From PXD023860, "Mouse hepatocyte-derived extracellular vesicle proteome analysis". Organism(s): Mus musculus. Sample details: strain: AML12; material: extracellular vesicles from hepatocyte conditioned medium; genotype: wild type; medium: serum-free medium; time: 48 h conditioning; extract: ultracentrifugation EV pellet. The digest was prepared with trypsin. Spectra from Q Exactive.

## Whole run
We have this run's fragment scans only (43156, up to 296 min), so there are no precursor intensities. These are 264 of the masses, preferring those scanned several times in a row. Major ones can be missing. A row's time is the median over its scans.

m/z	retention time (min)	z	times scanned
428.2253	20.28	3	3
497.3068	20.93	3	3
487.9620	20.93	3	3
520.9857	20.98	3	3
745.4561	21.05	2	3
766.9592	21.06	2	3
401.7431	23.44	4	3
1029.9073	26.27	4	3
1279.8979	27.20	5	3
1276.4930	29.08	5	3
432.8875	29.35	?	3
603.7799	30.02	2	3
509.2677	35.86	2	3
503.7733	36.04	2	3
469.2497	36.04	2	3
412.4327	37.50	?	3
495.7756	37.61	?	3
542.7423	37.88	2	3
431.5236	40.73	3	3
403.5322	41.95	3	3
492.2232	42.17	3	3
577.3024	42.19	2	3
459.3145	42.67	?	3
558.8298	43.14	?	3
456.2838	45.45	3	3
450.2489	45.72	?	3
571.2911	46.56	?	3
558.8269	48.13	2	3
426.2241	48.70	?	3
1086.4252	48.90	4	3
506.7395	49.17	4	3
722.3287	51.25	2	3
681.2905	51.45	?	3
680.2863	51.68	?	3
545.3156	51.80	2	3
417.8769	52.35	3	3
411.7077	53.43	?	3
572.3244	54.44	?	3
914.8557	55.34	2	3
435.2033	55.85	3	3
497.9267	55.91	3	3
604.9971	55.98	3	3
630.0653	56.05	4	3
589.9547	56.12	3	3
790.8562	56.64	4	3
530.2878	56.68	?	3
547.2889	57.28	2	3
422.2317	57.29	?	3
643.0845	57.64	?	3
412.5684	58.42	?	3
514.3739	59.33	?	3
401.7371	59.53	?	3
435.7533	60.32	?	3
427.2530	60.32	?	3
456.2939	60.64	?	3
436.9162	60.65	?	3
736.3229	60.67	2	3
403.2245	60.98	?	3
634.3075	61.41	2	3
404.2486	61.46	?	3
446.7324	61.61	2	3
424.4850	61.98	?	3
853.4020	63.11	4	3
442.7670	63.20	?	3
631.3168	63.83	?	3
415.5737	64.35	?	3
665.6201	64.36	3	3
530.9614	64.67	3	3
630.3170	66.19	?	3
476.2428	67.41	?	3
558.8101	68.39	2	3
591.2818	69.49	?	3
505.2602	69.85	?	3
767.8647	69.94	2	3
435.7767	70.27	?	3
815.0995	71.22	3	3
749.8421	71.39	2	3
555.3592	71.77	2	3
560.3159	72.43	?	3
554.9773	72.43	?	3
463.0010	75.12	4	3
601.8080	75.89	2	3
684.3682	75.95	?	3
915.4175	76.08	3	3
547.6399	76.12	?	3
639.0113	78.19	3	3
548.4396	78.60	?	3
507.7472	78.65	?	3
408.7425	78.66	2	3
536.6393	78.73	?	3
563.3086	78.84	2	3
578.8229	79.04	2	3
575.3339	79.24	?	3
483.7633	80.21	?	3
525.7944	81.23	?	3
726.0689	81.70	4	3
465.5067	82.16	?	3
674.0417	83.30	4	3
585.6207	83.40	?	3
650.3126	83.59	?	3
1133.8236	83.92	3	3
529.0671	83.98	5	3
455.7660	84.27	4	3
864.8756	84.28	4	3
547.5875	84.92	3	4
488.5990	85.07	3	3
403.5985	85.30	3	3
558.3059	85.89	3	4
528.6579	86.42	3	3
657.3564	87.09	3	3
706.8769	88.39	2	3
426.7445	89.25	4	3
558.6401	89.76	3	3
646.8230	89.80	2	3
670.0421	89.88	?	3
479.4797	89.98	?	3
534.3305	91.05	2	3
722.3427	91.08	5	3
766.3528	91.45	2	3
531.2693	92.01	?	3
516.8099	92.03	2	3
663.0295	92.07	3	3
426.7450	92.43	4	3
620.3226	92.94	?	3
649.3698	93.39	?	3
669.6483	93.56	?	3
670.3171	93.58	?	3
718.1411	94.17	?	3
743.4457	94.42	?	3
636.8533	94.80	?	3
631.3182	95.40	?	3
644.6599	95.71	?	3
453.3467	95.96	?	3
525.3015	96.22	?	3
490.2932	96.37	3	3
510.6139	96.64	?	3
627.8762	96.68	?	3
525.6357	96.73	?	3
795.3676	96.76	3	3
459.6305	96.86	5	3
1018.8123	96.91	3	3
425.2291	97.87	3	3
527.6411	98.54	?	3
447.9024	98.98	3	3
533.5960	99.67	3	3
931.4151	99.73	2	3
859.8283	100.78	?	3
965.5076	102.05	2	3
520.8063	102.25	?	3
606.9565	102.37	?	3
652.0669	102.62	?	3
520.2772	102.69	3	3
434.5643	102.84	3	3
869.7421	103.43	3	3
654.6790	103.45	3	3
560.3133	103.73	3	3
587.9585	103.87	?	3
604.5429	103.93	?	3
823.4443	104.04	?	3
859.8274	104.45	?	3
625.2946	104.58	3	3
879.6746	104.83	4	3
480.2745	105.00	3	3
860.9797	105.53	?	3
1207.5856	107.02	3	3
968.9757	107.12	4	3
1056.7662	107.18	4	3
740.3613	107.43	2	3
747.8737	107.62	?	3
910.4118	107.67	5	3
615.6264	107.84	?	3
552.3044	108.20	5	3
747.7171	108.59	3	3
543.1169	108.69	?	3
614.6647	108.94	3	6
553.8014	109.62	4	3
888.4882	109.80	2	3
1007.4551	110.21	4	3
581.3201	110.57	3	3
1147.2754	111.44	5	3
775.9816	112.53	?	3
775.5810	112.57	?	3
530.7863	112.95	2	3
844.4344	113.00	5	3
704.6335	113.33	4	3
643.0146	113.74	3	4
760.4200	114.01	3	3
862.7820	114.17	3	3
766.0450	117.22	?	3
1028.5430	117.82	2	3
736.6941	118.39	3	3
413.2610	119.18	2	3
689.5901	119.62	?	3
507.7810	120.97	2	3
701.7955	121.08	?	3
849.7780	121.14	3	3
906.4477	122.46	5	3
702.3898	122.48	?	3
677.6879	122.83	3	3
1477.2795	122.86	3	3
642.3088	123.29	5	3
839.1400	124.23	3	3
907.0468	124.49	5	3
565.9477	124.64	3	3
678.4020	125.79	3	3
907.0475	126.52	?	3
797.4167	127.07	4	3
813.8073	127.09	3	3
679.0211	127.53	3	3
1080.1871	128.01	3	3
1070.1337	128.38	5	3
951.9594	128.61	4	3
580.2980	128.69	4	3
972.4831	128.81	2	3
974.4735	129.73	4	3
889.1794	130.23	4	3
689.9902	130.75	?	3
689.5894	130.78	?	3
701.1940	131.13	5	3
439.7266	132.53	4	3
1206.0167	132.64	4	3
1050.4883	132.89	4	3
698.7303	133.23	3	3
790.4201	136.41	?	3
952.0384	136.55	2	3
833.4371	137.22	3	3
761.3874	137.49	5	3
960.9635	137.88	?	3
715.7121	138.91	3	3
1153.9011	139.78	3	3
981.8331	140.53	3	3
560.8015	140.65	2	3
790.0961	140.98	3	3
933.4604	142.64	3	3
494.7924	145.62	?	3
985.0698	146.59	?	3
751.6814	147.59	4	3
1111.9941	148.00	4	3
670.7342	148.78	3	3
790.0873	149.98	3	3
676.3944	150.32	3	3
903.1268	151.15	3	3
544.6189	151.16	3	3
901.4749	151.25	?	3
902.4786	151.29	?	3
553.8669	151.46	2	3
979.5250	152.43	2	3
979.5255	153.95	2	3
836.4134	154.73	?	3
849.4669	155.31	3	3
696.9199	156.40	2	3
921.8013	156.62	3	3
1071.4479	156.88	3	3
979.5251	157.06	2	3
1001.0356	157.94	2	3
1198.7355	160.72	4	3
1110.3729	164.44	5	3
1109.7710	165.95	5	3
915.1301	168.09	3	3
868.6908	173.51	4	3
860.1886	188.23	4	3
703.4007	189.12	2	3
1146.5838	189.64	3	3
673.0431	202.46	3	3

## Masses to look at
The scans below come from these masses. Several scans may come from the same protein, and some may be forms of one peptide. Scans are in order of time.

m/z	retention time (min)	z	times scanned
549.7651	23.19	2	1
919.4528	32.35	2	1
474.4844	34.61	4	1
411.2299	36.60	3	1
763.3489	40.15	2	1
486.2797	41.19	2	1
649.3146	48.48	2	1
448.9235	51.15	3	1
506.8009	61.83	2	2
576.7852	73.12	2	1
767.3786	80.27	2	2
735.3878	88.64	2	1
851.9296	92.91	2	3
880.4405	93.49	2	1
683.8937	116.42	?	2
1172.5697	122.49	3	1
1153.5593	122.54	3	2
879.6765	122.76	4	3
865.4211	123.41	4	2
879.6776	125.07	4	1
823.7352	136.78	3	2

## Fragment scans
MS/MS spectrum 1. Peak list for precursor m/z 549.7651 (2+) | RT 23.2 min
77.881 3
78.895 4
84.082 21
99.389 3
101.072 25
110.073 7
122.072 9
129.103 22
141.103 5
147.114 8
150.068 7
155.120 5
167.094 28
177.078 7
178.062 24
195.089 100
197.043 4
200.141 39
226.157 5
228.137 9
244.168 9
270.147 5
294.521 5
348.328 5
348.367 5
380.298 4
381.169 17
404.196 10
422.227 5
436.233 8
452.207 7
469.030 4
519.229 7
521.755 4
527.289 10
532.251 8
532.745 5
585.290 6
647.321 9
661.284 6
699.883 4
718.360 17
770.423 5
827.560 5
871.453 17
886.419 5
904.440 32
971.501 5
Proposed sequence: GHWAKDC[Carbamidomethyl]PK [very strong]
Source protein: Gag-Pol polyprotein (A0A7S8ZXC7)
Peak annotations: 147.114 = y1; 244.168 = y2; 404.196 = y3; 519.229 = y4; 647.321 = y5; 718.360 = y6; 904.440 = y7; 195.089 = b2; 381.169 = b3; 452.207 = b4; 129.103 = y1-H2O; 226.157 = y2-H2O; 886.419 = y7-H2O; 177.078 = b2-H2O; 167.094 = a2; 200.141 = int(AK); 84.082 = K-NH3 immonium; 110.073 = H immonium

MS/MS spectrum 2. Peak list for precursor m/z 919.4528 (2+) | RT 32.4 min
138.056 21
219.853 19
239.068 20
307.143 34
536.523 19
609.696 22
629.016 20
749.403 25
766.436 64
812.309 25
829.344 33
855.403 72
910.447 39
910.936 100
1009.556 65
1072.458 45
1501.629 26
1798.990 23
Proposed sequence: RRPQLDKDQC[Carbamidomethyl]AYC[Carbamidomethyl]K [weak]
Source protein: Gag-Pol polyprotein (A0A7S8ZXC7), if the peptide is right
Peak annotations: 307.143 = y2; 829.344 = y6; 1072.458 = y8; 766.436 = b6; 1009.556 = b8; 812.309 = y6-NH3; 749.403 = b6-NH3; 910.447 = p-H2O 2+; 910.936 = p-NH3 2+

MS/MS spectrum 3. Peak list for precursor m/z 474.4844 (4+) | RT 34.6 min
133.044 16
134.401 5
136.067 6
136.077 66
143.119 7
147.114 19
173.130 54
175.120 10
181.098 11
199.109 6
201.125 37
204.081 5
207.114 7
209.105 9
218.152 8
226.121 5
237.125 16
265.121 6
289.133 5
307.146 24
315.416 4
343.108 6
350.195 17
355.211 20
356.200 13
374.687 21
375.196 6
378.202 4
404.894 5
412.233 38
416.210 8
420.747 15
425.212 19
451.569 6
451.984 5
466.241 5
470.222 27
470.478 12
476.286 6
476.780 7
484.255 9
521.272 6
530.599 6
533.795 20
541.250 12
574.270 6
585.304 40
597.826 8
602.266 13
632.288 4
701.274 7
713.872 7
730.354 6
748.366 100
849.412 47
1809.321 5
Proposed sequence: [Carbamidomethyl]-RRPQLDKDQC[Carbamidomethyl]AYC[Carbamidomethyl]K [weak] or RRPQLD[Carbamidomethyl]KDQC[Carbamidomethyl]AYC[Carbamidomethyl]K [very weak]
The peaks do not settle the modification site.
Source protein: Gag-Pol polyprotein (A0A7S8ZXC7), if the peptide is right
Peak annotations, taking the likeliest candidate: 147.114 = y1; 307.146 = y2; 541.250 = y4; 701.274 = y5; 412.233 = b6 2+; 476.286 = b7 2+; 533.795 = b8 2+; 356.200 = b8 3+; 597.826 = b9 2+; 289.133 = y2-H2O; 470.222 = p-NH3 4+; 133.044 = C(cam) immonium; 136.077 = Y immonium

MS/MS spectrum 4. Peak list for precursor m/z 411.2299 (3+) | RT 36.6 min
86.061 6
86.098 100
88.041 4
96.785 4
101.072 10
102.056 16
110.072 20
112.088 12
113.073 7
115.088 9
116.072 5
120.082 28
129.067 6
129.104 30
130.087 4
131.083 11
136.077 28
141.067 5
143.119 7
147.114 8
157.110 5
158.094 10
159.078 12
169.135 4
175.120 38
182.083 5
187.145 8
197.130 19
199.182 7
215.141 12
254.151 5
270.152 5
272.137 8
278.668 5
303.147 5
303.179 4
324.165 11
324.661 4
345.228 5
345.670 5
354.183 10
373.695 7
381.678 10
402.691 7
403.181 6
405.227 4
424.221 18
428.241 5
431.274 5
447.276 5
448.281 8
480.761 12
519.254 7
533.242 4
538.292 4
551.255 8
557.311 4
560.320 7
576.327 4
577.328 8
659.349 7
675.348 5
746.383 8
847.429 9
Proposed sequence: GTLLTGEEKQR [very strong]
Source protein: Gag-Pol polyprotein (A0A7S8ZXC7)
Peak annotations: 175.120 = y1; 303.179 = y2; 431.274 = y3; 560.320 = y4; 746.383 = y6; 373.695 = y6 2+; 847.429 = y7; 424.221 = y7 2+; 480.761 = y8 2+; 159.078 = b2; 157.110 = y1-H2O; 158.094 = y1-NH3; 141.067 = b2-H2O; 254.151 = b3-H2O; 131.083 = a2; 405.227 = p-H2O 3+; 86.098 = L/I immonium; 101.072 = Q immonium; 102.056 = E immonium; 112.088 = R-NH3 immonium

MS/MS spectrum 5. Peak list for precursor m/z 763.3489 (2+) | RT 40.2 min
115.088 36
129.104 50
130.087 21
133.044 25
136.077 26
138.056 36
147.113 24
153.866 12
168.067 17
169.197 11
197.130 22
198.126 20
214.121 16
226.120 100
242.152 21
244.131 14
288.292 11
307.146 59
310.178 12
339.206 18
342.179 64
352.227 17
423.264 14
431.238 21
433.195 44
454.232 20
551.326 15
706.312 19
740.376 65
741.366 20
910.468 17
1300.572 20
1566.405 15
Proposed sequence: PQLDKDQC[Carbamidomethyl]AYC[Carbamidomethyl]K [strong]
Source protein: Gag-Pol polyprotein (A0A7S8ZXC7)
Peak annotations: 147.113 = y1; 307.146 = y2; 1300.572 = y10; 226.120 = b2; 339.206 = b3; 454.232 = b4; 129.104 = y1-H2O; 130.087 = y1-NH3; 706.312 = y11-NH3 2+; 198.126 = a2; 133.044 = C(cam) immonium; 136.077 = Y immonium

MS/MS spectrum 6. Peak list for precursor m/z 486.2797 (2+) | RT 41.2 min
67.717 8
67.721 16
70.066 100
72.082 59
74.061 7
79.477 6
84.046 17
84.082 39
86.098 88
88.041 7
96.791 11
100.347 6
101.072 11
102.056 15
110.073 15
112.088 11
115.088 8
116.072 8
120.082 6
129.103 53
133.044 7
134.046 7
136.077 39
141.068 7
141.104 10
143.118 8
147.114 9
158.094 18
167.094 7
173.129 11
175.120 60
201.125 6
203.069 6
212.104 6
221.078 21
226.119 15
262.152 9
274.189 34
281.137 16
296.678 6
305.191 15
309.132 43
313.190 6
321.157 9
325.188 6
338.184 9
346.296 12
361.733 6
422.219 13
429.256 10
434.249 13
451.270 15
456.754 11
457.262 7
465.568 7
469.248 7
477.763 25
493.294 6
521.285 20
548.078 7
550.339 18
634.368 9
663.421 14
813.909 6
Proposed sequence: NH[Carbamidomethyl]LVLYR [moderate] or [Carbamidomethyl]-NHLVLYR [very weak]
The peaks do not settle the modification site.
Source protein: Gag-Pol polyprotein (A0A7S8ZXC7), if the peptide is right
Peak annotations, taking the likeliest candidate: 175.120 = y1; 338.184 = y2; 451.270 = y3; 550.339 = y4; 663.421 = y5; 429.256 = y6 2+; 309.132 = b2; 422.219 = b3; 521.285 = b4; 634.368 = b5; 158.094 = y1-NH3; 321.157 = y2-NH3; 434.249 = y3-NH3; 281.137 = a2; 493.294 = a4; 477.763 = p-NH3 2+; 72.082 = V immonium; 86.098 = L/I immonium; 110.073 = H immonium; 112.088 = R-NH3 immonium; 136.077 = Y immonium

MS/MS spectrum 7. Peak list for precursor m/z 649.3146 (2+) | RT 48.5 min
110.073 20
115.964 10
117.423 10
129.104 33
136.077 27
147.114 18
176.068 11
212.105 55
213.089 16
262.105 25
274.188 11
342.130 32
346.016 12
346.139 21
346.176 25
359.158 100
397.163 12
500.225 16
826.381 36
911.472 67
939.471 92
Proposed sequence: GNDGRPTQLPNE [strong]
Source protein: Gag-Pol polyprotein (A0A7S8ZXC7)
Peak annotations: 262.105 = y2; 359.158 = y3; 500.225 = b5; 826.381 = b8; 939.471 = b9; 342.130 = y3-NH3; 911.472 = a9; 212.105 = int(PN)

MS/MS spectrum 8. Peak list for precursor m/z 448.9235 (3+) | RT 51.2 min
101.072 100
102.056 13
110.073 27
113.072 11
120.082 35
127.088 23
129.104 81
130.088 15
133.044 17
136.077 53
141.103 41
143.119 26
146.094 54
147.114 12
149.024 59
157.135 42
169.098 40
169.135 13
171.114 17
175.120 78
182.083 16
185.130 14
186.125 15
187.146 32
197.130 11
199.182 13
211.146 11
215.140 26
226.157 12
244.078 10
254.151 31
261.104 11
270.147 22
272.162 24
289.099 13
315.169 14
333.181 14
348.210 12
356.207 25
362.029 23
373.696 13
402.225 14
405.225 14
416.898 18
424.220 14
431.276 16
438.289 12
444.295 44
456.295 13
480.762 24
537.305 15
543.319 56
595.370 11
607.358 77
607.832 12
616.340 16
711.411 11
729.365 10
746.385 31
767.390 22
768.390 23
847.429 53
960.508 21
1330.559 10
Compared with scan 4, this peptide measures about 113.08 Da heavier. Shared peaks include that scan's y1, y3, y6, y6 2+, y7, y7 2+ and y8 2+. Shifted by that mass: that scan's b2 to 272.162 (b3 here).
Proposed sequence: LGTLLTGEEKQR [very strong]
Source protein: Gag-Pol polyprotein (A0A7S8ZXC7)
Peak annotations: 175.120 = y1; 431.276 = y3; 746.385 = y6; 373.696 = y6 2+; 847.429 = y7; 424.220 = y7 2+; 480.762 = y8 2+; 537.305 = y9 2+; 616.340 = y11 2+; 171.114 = b2; 272.162 = b3; 729.365 = y6-NH3; 607.832 = y11-NH3 2+; 254.151 = b3-H2O; 143.119 = a2; 101.072 = Q immonium; 102.056 = E immonium

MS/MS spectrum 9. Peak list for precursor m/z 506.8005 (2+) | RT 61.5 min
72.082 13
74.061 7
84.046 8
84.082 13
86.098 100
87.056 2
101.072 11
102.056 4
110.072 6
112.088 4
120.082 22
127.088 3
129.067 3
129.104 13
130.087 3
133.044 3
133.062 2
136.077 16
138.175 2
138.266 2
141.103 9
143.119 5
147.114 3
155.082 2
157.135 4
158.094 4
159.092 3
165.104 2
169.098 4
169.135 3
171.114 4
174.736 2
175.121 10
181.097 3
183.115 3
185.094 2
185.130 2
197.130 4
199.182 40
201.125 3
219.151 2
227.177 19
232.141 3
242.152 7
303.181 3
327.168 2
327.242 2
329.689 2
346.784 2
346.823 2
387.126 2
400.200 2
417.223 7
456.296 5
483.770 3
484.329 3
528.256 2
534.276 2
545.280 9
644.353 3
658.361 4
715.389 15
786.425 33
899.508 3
Proposed sequence: LLAGLQNAGR [very strong]
Source protein: Gag-Pol polyprotein (A0A7S8ZXC7)
Peak annotations: 175.121 = y1; 232.141 = y2; 303.181 = y3; 417.223 = y4; 545.280 = y5; 658.361 = y6; 329.689 = y6 2+; 715.389 = y7; 786.425 = y8; 899.508 = y9; 227.177 = b2; 158.094 = y1-NH3; 400.200 = y4-NH3; 528.256 = y5-NH3; 199.182 = a2; 129.067 = int(AG); 143.119 = int(GL-CO); 157.135 = int(LA-CO); 171.114 = int(GL); 185.130 = int(LA); 242.152 = int(LQ); 84.046 = Q-NH3 immonium; 86.098 = L/I immonium; 87.056 = N immonium; 101.072 = Q immonium; 112.088 = R-NH3 immonium

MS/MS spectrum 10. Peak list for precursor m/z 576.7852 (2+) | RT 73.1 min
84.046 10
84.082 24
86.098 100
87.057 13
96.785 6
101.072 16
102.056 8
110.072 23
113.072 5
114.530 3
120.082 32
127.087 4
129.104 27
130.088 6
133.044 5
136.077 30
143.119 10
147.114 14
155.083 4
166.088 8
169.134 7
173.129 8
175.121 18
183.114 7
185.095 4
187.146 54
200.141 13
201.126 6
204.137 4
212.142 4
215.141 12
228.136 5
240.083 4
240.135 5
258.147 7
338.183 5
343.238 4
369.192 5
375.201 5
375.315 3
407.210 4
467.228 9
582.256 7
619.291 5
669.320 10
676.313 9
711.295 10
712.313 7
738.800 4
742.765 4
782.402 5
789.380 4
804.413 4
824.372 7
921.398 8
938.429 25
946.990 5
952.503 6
Proposed sequence: TLNLEDEYR [weak] or TLNIEDEYR [weak]
Mass alone cannot separate the I and L versions.
Source protein: Gag-Pol polyprotein (A0A7S8ZXC7)
Peak annotations, taking the likeliest candidate: 175.121 = y1; 338.183 = y2; 467.228 = y3; 582.256 = y4; 711.295 = y5; 824.372 = y6; 938.429 = y7; 215.141 = b2; 921.398 = y7-NH3; 669.320 = b6-NH3; 187.146 = a2; 200.141 = int(LN-CO); 228.136 = int(LN); 84.046 = E-H2O immonium; 86.098 = L/I immonium; 87.057 = N immonium; 102.056 = E immonium; 136.077 = Y immonium

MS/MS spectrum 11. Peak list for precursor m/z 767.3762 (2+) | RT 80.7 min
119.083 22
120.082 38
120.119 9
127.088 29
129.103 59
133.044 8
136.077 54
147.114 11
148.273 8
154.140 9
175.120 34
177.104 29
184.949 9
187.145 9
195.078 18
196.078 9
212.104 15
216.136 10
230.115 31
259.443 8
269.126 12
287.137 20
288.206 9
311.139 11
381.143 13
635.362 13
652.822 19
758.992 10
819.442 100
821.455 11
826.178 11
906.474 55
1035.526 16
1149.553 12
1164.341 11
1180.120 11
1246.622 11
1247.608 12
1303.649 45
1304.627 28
Proposed sequence: TQGPDESPSAFLER [strong]
Source protein: Gag-Pol polyprotein (A0A7S8ZXC7) (or a close relative)
Peak annotations: 175.120 = y1; 635.362 = y5; 819.442 = y7; 906.474 = y8; 1035.526 = y9; 1247.608 = y11; 1304.627 = y12; 652.822 = y12 2+; 230.115 = b2; 287.137 = b3; 212.104 = b2-H2O; 269.126 = b3-H2O; 120.082 = F immonium

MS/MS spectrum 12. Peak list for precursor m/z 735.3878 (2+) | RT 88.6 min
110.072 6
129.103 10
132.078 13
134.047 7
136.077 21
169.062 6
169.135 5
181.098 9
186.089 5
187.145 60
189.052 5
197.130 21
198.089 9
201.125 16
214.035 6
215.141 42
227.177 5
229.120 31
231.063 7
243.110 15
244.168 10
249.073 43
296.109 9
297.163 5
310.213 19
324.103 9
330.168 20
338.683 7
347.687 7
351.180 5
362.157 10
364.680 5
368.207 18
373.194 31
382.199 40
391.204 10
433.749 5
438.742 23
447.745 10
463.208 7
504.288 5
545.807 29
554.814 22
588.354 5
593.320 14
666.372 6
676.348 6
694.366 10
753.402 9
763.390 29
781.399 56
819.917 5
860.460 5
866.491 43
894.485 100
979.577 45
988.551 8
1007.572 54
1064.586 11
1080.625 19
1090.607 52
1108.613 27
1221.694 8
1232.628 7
Proposed sequence: [Carbamidomethyl]-GPRPQTSLLTLDD [moderate]
Source protein: Gag-Pol polyprotein (A0A7S8ZXC7), if the peptide is right
Peak annotations: 134.047 = y1; 249.073 = y2; 362.157 = y3; 463.208 = y4; 368.207 = b3; 593.320 = b5; 694.366 = b6; 347.687 = b6 2+; 781.399 = b7; 391.204 = b7 2+; 894.485 = b8; 447.745 = b8 2+; 1007.572 = b9; 504.288 = b9 2+; 1108.613 = b10; 554.814 = b10 2+; 1221.694 = b11; 231.063 = y2-H2O; 351.180 = b3-NH3; 338.683 = b6-H2O 2+; 763.390 = b7-H2O; 382.199 = b7-H2O 2+; 438.742 = b8-H2O 2+; 1090.607 = b10-H2O; 545.807 = b10-H2O 2+; 666.372 = a6; 753.402 = a7; 866.491 = a8; 979.577 = a9; 1080.625 = a10; 187.145 = int(LT-CO); 197.130 = int(LT-H2O); 201.125 = int(SL); 215.141 = int(LT); 227.177 = int(LL); 229.120 = int(LD); 330.168 = int(TLD)

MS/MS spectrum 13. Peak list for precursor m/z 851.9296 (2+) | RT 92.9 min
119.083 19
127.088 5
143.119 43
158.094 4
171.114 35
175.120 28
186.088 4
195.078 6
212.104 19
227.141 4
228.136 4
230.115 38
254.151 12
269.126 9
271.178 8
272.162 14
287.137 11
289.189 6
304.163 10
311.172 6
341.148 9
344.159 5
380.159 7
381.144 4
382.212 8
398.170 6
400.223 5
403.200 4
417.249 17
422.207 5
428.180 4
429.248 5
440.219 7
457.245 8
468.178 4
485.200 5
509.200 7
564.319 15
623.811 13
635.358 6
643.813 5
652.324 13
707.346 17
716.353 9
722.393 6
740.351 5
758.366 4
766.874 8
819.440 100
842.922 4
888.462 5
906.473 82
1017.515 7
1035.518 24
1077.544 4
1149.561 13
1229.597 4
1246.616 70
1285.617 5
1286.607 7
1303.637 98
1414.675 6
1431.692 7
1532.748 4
Proposed sequence: GITQGPNESPSAFLER [very strong]
Source protein: Gag-Pol polyprotein (A0A7S8ZXC7)
Peak annotations: 175.120 = y1; 304.163 = y2; 417.249 = y3; 564.319 = y4; 635.358 = y5; 722.393 = y6; 819.440 = y7; 906.473 = y8; 1035.518 = y9; 1149.561 = y10; 1246.616 = y11; 623.811 = y11 2+; 1303.637 = y12; 652.324 = y12 2+; 1431.692 = y13; 716.353 = y13 2+; 1532.748 = y14; 766.874 = y14 2+; 171.114 = b2; 272.162 = b3; 400.223 = b4; 457.245 = b5; 1286.607 = b13; 158.094 = y1-NH3; 287.137 = y2-NH3; 888.462 = y8-H2O; 1017.515 = y9-H2O; 1229.597 = y11-NH3; 1285.617 = y12-H2O; 643.813 = y12-NH3 2+; 1414.675 = y13-NH3; 707.346 = y13-H2O 2+; 758.366 = y14-NH3 2+; 254.151 = b3-H2O; 382.212 = b4-H2O; 440.219 = b5-NH3; 143.119 = a2; 429.248 = a5; 842.922 = p-H2O 2+; 186.088 = int(QG); 212.104 = int(PN); 230.115 = int(TQ); 269.126 = int(GPN); 341.148 = int(PNE); 398.170 = int(GPNE); 403.200 = int(PSAF); 428.180 = int(PNES)

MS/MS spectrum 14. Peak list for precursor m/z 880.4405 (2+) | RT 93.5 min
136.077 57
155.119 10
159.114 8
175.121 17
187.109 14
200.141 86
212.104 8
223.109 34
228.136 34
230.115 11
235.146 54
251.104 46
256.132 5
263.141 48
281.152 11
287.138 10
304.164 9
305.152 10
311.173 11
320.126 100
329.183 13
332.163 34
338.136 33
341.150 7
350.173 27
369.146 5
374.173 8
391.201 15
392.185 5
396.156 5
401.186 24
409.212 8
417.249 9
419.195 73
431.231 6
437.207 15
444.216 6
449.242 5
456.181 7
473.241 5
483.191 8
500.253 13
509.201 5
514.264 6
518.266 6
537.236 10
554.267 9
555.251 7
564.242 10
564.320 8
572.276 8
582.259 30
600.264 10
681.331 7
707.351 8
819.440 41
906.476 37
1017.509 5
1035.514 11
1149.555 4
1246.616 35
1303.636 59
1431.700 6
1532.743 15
Relative to scan 13, this peptide measures about 57.02 Da heavier. Shared peaks include scan 13's y7, y8, y9, y10, y11, y12, y13 and y14. Moved by the same mass: scan 13's b2 to 228.136, b3 to 329.183, b5 to 514.264.
Proposed sequence: [Carbamidomethyl]-GITQGPNESPSAFLER [moderate]
Source protein: Gag-Pol polyprotein (A0A7S8ZXC7), if the peptide is right
Peak annotations: 175.121 = y1; 304.164 = y2; 417.249 = y3; 564.320 = y4; 819.440 = y7; 906.476 = y8; 1035.514 = y9; 518.266 = y9 2+; 1149.555 = y10; 1246.616 = y11; 1303.636 = y12; 1431.700 = y13; 1532.743 = y14; 228.136 = b2; 329.183 = b3; 514.264 = b5; 287.138 = y2-NH3; 1017.509 = y9-H2O; 311.173 = b3-H2O; 707.351 = b7-H2O; 200.141 = a2; 256.132 = int(PSA); 341.150 = int(PNE)

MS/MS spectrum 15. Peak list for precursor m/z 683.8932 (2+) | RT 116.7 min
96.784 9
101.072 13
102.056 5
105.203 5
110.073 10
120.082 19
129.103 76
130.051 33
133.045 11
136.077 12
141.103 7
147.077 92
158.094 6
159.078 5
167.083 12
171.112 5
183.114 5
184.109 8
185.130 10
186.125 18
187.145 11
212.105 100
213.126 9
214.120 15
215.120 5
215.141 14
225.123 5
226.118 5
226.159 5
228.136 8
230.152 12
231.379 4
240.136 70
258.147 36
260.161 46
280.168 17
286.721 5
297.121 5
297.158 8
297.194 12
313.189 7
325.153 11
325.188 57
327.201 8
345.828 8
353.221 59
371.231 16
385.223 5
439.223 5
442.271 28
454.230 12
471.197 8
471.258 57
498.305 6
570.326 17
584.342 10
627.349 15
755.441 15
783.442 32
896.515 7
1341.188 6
Proposed sequence: KPSASLPAPSGARK [moderate]
Source protein: Echinoderm microtubule-associated protein-like 1 (Eml1, Q05BC3), if the peptide is right
Peak annotations: 783.442 = y8; 896.515 = y9; 226.159 = b2; 313.189 = b3; 471.258 = b5; 584.342 = b6; 129.103 = y1-H2O; 454.230 = b5-NH3

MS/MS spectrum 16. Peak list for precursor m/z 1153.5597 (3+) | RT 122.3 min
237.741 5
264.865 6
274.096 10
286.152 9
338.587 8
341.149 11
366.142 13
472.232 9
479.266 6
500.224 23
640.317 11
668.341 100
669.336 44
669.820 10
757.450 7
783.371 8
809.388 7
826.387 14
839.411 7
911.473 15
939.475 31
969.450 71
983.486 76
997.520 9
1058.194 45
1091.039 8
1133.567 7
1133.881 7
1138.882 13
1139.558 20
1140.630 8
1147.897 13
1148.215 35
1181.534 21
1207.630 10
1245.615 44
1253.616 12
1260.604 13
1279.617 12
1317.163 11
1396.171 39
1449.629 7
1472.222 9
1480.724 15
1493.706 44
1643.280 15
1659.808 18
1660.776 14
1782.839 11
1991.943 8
Relative to scan 7, the neutral mass is about 2161.04 Da heavier. The peaks in common include that scan's b5, b8 and b9.
Proposed sequence: GNDGRPTQLPNEVDAAFPLERPDWDYTTQR [strong]
Source protein: Gag-Pol polyprotein (A0A7S8ZXC7)
Peak annotations: 668.341 = y5; 783.371 = y6; 969.450 = y7; 1181.534 = y9; 983.486 = y16 2+; 1260.604 = y21 2+; 1058.194 = y27 3+; 500.224 = b5; 826.387 = b8; 939.475 = b9; 1279.617 = b12; 640.317 = b12 2+; 1493.706 = b14; 1782.839 = b17; 1245.615 = b23 2+; 1396.171 = b25 2+; 286.152 = y2-NH3; 809.388 = b16-H2O 2+; 472.232 = a5; 911.473 = a9; 341.149 = int(PNE)

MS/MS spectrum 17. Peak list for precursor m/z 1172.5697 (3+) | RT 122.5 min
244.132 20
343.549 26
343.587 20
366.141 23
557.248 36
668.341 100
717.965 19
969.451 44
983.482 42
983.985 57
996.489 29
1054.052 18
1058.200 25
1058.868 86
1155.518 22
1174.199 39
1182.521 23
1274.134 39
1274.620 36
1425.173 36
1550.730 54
Proposed sequence: [Carbamidomethyl]-GNDGRPTQLPNEVDAAFPLERPDWDYTTQR [very weak]
Source protein: Gag-Pol polyprotein (A0A7S8ZXC7), if the peptide is right
Peak annotations: 668.341 = y5; 969.451 = y7; 983.482 = y16 2+; 1058.200 = y27 3+; 557.248 = b5; 996.489 = b9; 1550.730 = b14; 1274.134 = b23 2+; 983.985 = y16 2+ 13C

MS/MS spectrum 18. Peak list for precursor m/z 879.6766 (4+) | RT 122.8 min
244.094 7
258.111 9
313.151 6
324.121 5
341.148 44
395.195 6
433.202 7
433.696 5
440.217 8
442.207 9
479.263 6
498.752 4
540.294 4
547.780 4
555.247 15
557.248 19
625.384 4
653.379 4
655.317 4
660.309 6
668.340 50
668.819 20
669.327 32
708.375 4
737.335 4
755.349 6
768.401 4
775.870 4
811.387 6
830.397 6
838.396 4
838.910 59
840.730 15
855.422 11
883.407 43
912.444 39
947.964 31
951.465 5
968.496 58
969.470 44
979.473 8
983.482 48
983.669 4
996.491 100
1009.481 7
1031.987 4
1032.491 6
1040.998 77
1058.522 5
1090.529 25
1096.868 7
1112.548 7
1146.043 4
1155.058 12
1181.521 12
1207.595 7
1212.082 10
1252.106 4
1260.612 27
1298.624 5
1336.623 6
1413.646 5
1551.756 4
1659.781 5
Relative to scan 16, this peptide measures about 57.02 Da heavier. Recurring here: scan 16's y5, y9, y16 2+ and y21 2+. Shifted by that mass, divided by the ion's charge: that scan's b5 to 557.248, b8 to 883.407, b9 to 996.491, b12 to 1336.623, b12 2+ to 668.819.
Proposed sequence: [Carbamidomethyl]-GNDGRPTQLPNEVDAAFPLERPDWDYTTQR [weak] or GND[Carbamidomethyl]GRPTQLPNEVDAAFPLERPDWDYTTQR [very weak]
The peaks do not settle the modification site.
Source protein: Gag-Pol polyprotein (A0A7S8ZXC7), if the peptide is right
Peak annotations, taking the likeliest candidate: 668.340 = y5; 1181.521 = y9; 669.327 = y10 2+; 838.910 = y13 2+; 912.444 = y14 2+; 947.964 = y15 2+; 983.482 = y16 2+; 1040.998 = y17 2+; 1090.529 = y18 2+; 1155.058 = y19 2+; 1212.082 = y20 2+; 1260.612 = y21 2+; 840.730 = y21 3+; 557.248 = b5; 755.349 = b7; 883.407 = b8; 442.207 = b8 2+; 996.491 = b9; 498.752 = b9 2+; 1207.595 = b11; 1336.623 = b12; 668.819 = b12 2+; 775.870 = b14 2+; 811.387 = b15 2+; 1659.781 = y13-NH3; 830.397 = y13-NH3 2+; 1031.987 = y17-H2O 2+; 1032.491 = y17-NH3 2+; 1146.043 = y19-H2O 2+; 737.335 = b7-H2O; 433.202 = b8-H2O 2+; 433.696 = b8-NH3 2+; 979.473 = b9-NH3; 660.309 = b12-NH3 2+; 838.396 = b16-NH3 2+; 968.496 = a9; 244.094 = int(NE); 258.111 = int(DAA); 341.148 = int(PNE); 440.217 = int(PNEV); 555.247 = int(PNEVD); 708.375 = int(PLERPD)

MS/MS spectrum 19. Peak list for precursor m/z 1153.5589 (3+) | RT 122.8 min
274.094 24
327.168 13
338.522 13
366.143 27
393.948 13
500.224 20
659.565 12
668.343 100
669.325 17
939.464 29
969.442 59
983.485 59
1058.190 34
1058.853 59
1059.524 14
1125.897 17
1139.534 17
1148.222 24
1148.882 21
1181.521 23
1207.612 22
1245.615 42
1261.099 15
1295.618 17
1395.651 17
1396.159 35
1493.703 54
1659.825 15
The same precursor as scan 16. Shared peaks include that scan's b14, b23 2+, b25 2+, y5, y7, y9, y16 2+ and y27 3+.
Proposed sequence: GNDGRPTQLPNEVDAAFPLERPDWDYTTQR [weak]
Source protein: Gag-Pol polyprotein (A0A7S8ZXC7), if the peptide is right
Peak annotations: 668.343 = y5; 969.442 = y7; 1181.521 = y9; 669.325 = y10 2+; 983.485 = y16 2+; 1058.190 = y27 3+; 500.224 = b5; 939.464 = b9; 1493.703 = b14; 1245.615 = b23 2+; 1396.159 = b25 2+; 327.168 = int(PTQ)

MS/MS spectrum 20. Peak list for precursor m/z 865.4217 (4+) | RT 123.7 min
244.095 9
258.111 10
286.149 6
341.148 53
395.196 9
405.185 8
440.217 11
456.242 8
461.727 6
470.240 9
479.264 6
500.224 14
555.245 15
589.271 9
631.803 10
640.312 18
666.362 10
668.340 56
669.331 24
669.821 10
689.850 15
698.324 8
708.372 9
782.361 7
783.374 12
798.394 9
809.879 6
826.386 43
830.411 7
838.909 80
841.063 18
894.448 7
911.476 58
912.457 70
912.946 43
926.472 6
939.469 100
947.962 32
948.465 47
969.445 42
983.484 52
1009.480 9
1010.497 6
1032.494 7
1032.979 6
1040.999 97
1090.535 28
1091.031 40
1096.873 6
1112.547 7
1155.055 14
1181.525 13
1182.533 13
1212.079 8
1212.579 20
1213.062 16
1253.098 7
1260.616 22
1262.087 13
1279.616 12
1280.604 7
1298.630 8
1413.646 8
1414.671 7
Same neutral mass as scan 16, at another charge. Shared peaks include that scan's b12, b12 2+, y5, y6, y7, y9, y16 2+ and y21 2+.
Proposed sequence: GNDGRPTQLPNEVDAAFPLERPDWDYTTQR [very strong]
Source protein: Gag-Pol polyprotein (A0A7S8ZXC7)
Peak annotations: 668.340 = y5; 783.374 = y6; 969.445 = y7; 1181.525 = y9; 669.331 = y10 2+; 838.909 = y13 2+; 912.457 = y14 2+; 947.962 = y15 2+; 983.484 = y16 2+; 1040.999 = y17 2+; 1090.535 = y18 2+; 1155.055 = y19 2+; 1212.079 = y20 2+; 1260.616 = y21 2+; 500.224 = b5; 698.324 = b7; 826.386 = b8; 939.469 = b9; 470.240 = b9 2+; 1279.616 = b12; 640.312 = b12 2+; 689.850 = b13 2+; 286.149 = y2-NH3; 830.411 = y13-NH3 2+; 1032.494 = y17-NH3 2+; 341.148 = b7-NH3 2+; 405.185 = b8-NH3 2+; 461.727 = b9-NH3 2+; 631.803 = b12-NH3 2+; 809.879 = b16-NH3 2+; 798.394 = a8; 911.476 = a9; 244.095 = int(NE); 258.111 = int(DAA); 440.217 = int(PNEV); 555.245 = int(PNEVD); 708.372 = int(PLERPD); 948.465 = y15 2+ 13C; 1091.031 = y18 2+ 13C; 1182.533 = y9 13C; 1212.579 = y20 2+ 13C

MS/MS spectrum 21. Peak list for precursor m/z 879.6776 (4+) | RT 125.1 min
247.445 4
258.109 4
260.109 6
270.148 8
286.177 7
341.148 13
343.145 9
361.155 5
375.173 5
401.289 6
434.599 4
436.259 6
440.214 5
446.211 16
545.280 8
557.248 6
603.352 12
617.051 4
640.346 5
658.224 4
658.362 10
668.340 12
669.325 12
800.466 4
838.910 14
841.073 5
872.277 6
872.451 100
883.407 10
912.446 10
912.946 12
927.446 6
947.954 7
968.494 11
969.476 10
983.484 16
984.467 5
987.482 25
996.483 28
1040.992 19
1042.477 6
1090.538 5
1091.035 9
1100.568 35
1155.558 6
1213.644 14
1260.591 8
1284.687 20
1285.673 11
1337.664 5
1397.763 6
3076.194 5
Proposed sequence: [Carbamidomethyl]-GNDGRPTQLPNEVDAAFPLERPDWDYTTQR [very weak]
Source protein: Gag-Pol polyprotein (A0A7S8ZXC7), if the peptide is right
Peak annotations: 668.340 = y5; 669.325 = y10 2+; 838.910 = y13 2+; 912.446 = y14 2+; 947.954 = y15 2+; 983.484 = y16 2+; 1040.992 = y17 2+; 1090.538 = y18 2+; 1260.591 = y21 2+; 557.248 = b5; 883.407 = b8; 996.483 = b9; 968.494 = a9; 258.109 = int(DAA); 341.148 = int(PNE); 440.214 = int(PNEV); 912.946 = y14 2+ 13C; 1091.035 = y18 2+ 13C

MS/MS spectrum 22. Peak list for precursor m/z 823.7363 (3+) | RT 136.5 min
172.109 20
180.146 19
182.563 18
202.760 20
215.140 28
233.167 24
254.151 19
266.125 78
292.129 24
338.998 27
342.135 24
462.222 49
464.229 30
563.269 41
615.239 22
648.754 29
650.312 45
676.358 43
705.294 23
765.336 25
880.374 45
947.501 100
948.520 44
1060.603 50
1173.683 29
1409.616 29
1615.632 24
Proposed sequence: HQPTWDDC[Carbamidomethyl]QQLLGTLLTGEEK [very strong]
Source protein: Gag-Pol polyprotein (A0A7S8ZXC7)
Peak annotations: 462.222 = y4; 563.269 = y5; 676.358 = y6; 947.501 = y9; 1060.603 = y10; 1173.683 = y11; 266.125 = b2; 464.229 = b4; 650.312 = b5; 765.336 = b6; 880.374 = b7; 648.754 = b10 2+; 1409.616 = b11; 705.294 = b11 2+; 215.140 = int(TL)

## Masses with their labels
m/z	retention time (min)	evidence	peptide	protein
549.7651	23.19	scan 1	GHWAKDC[Carbamidomethyl]PK	Gag-Pol polyprotein (A0A7S8ZXC7)
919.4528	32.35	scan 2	RRPQLDKDQC[Carbamidomethyl]AYC[Carbamidomethyl]K (uncertain)	Gag-Pol polyprotein (A0A7S8ZXC7), if the peptide is right
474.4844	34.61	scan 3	[Carbamidomethyl]-RRPQLDKDQC[Carbamidomethyl]AYC[Carbamidomethyl]K (uncertain)	Gag-Pol polyprotein (A0A7S8ZXC7), if the peptide is right
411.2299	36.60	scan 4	GTLLTGEEKQR	Gag-Pol polyprotein (A0A7S8ZXC7)
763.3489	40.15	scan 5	PQLDKDQC[Carbamidomethyl]AYC[Carbamidomethyl]K	Gag-Pol polyprotein (A0A7S8ZXC7)
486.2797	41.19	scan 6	NH[Carbamidomethyl]LVLYR (uncertain)	Gag-Pol polyprotein (A0A7S8ZXC7), if the peptide is right
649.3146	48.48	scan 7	GNDGRPTQLPNE	Gag-Pol polyprotein (A0A7S8ZXC7)
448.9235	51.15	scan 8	LGTLLTGEEKQR	Gag-Pol polyprotein (A0A7S8ZXC7)
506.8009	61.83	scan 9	LLAGLQNAGR	Gag-Pol polyprotein (A0A7S8ZXC7)
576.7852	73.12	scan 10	TLNLEDEYR (I or L uncertain)	Gag-Pol polyprotein (A0A7S8ZXC7)
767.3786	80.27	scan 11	TQGPDESPSAFLER	Gag-Pol polyprotein (A0A7S8ZXC7) (or a close relative)
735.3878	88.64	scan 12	[Carbamidomethyl]-GPRPQTSLLTLDD (uncertain)	Gag-Pol polyprotein (A0A7S8ZXC7), if the peptide is right
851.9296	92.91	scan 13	GITQGPNESPSAFLER	Gag-Pol polyprotein (A0A7S8ZXC7)
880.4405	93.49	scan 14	[Carbamidomethyl]-GITQGPNESPSAFLER (uncertain)	Gag-Pol polyprotein (A0A7S8ZXC7), if the peptide is right
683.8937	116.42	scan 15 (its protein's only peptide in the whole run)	KPSASLPAPSGARK (uncertain)	Eml1, if the peptide is right (rests on one peptide)
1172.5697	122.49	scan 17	[Carbamidomethyl]-GNDGRPTQLPNEVDAAFPLERPDWDYTTQR (only a guess)	Gag-Pol polyprotein (A0A7S8ZXC7), if the peptide is right
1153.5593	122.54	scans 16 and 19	GNDGRPTQLPNEVDAAFPLERPDWDYTTQR	Gag-Pol polyprotein (A0A7S8ZXC7)
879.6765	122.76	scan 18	[Carbamidomethyl]-GNDGRPTQLPNEVDAAFPLERPDWDYTTQR (uncertain)	Gag-Pol polyprotein (A0A7S8ZXC7), if the peptide is right
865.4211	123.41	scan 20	GNDGRPTQLPNEVDAAFPLERPDWDYTTQR	Gag-Pol polyprotein (A0A7S8ZXC7)
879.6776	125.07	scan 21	[Carbamidomethyl]-GNDGRPTQLPNEVDAAFPLERPDWDYTTQR (only a guess)	Gag-Pol polyprotein (A0A7S8ZXC7), if the peptide is right
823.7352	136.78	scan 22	HQPTWDDC[Carbamidomethyl]QQLLGTLLTGEEK	Gag-Pol polyprotein (A0A7S8ZXC7)

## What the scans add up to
- Scans 1, 4, 5, 7, 8, 9, 10, 11, 13, 16, 20 and 22: 11 peptides of Gag-Pol polyprotein (A0A7S8ZXC7). These scans cover residues 262-284, 295-324, 336-345, 355-370, 496-507, 510-518 and 659-667 of its 1734 residues. 1 of the peptides could also come from a close relative. Scans 2, 3, 6, 12, 14, 17, 18, 19 and 21 may belong here too.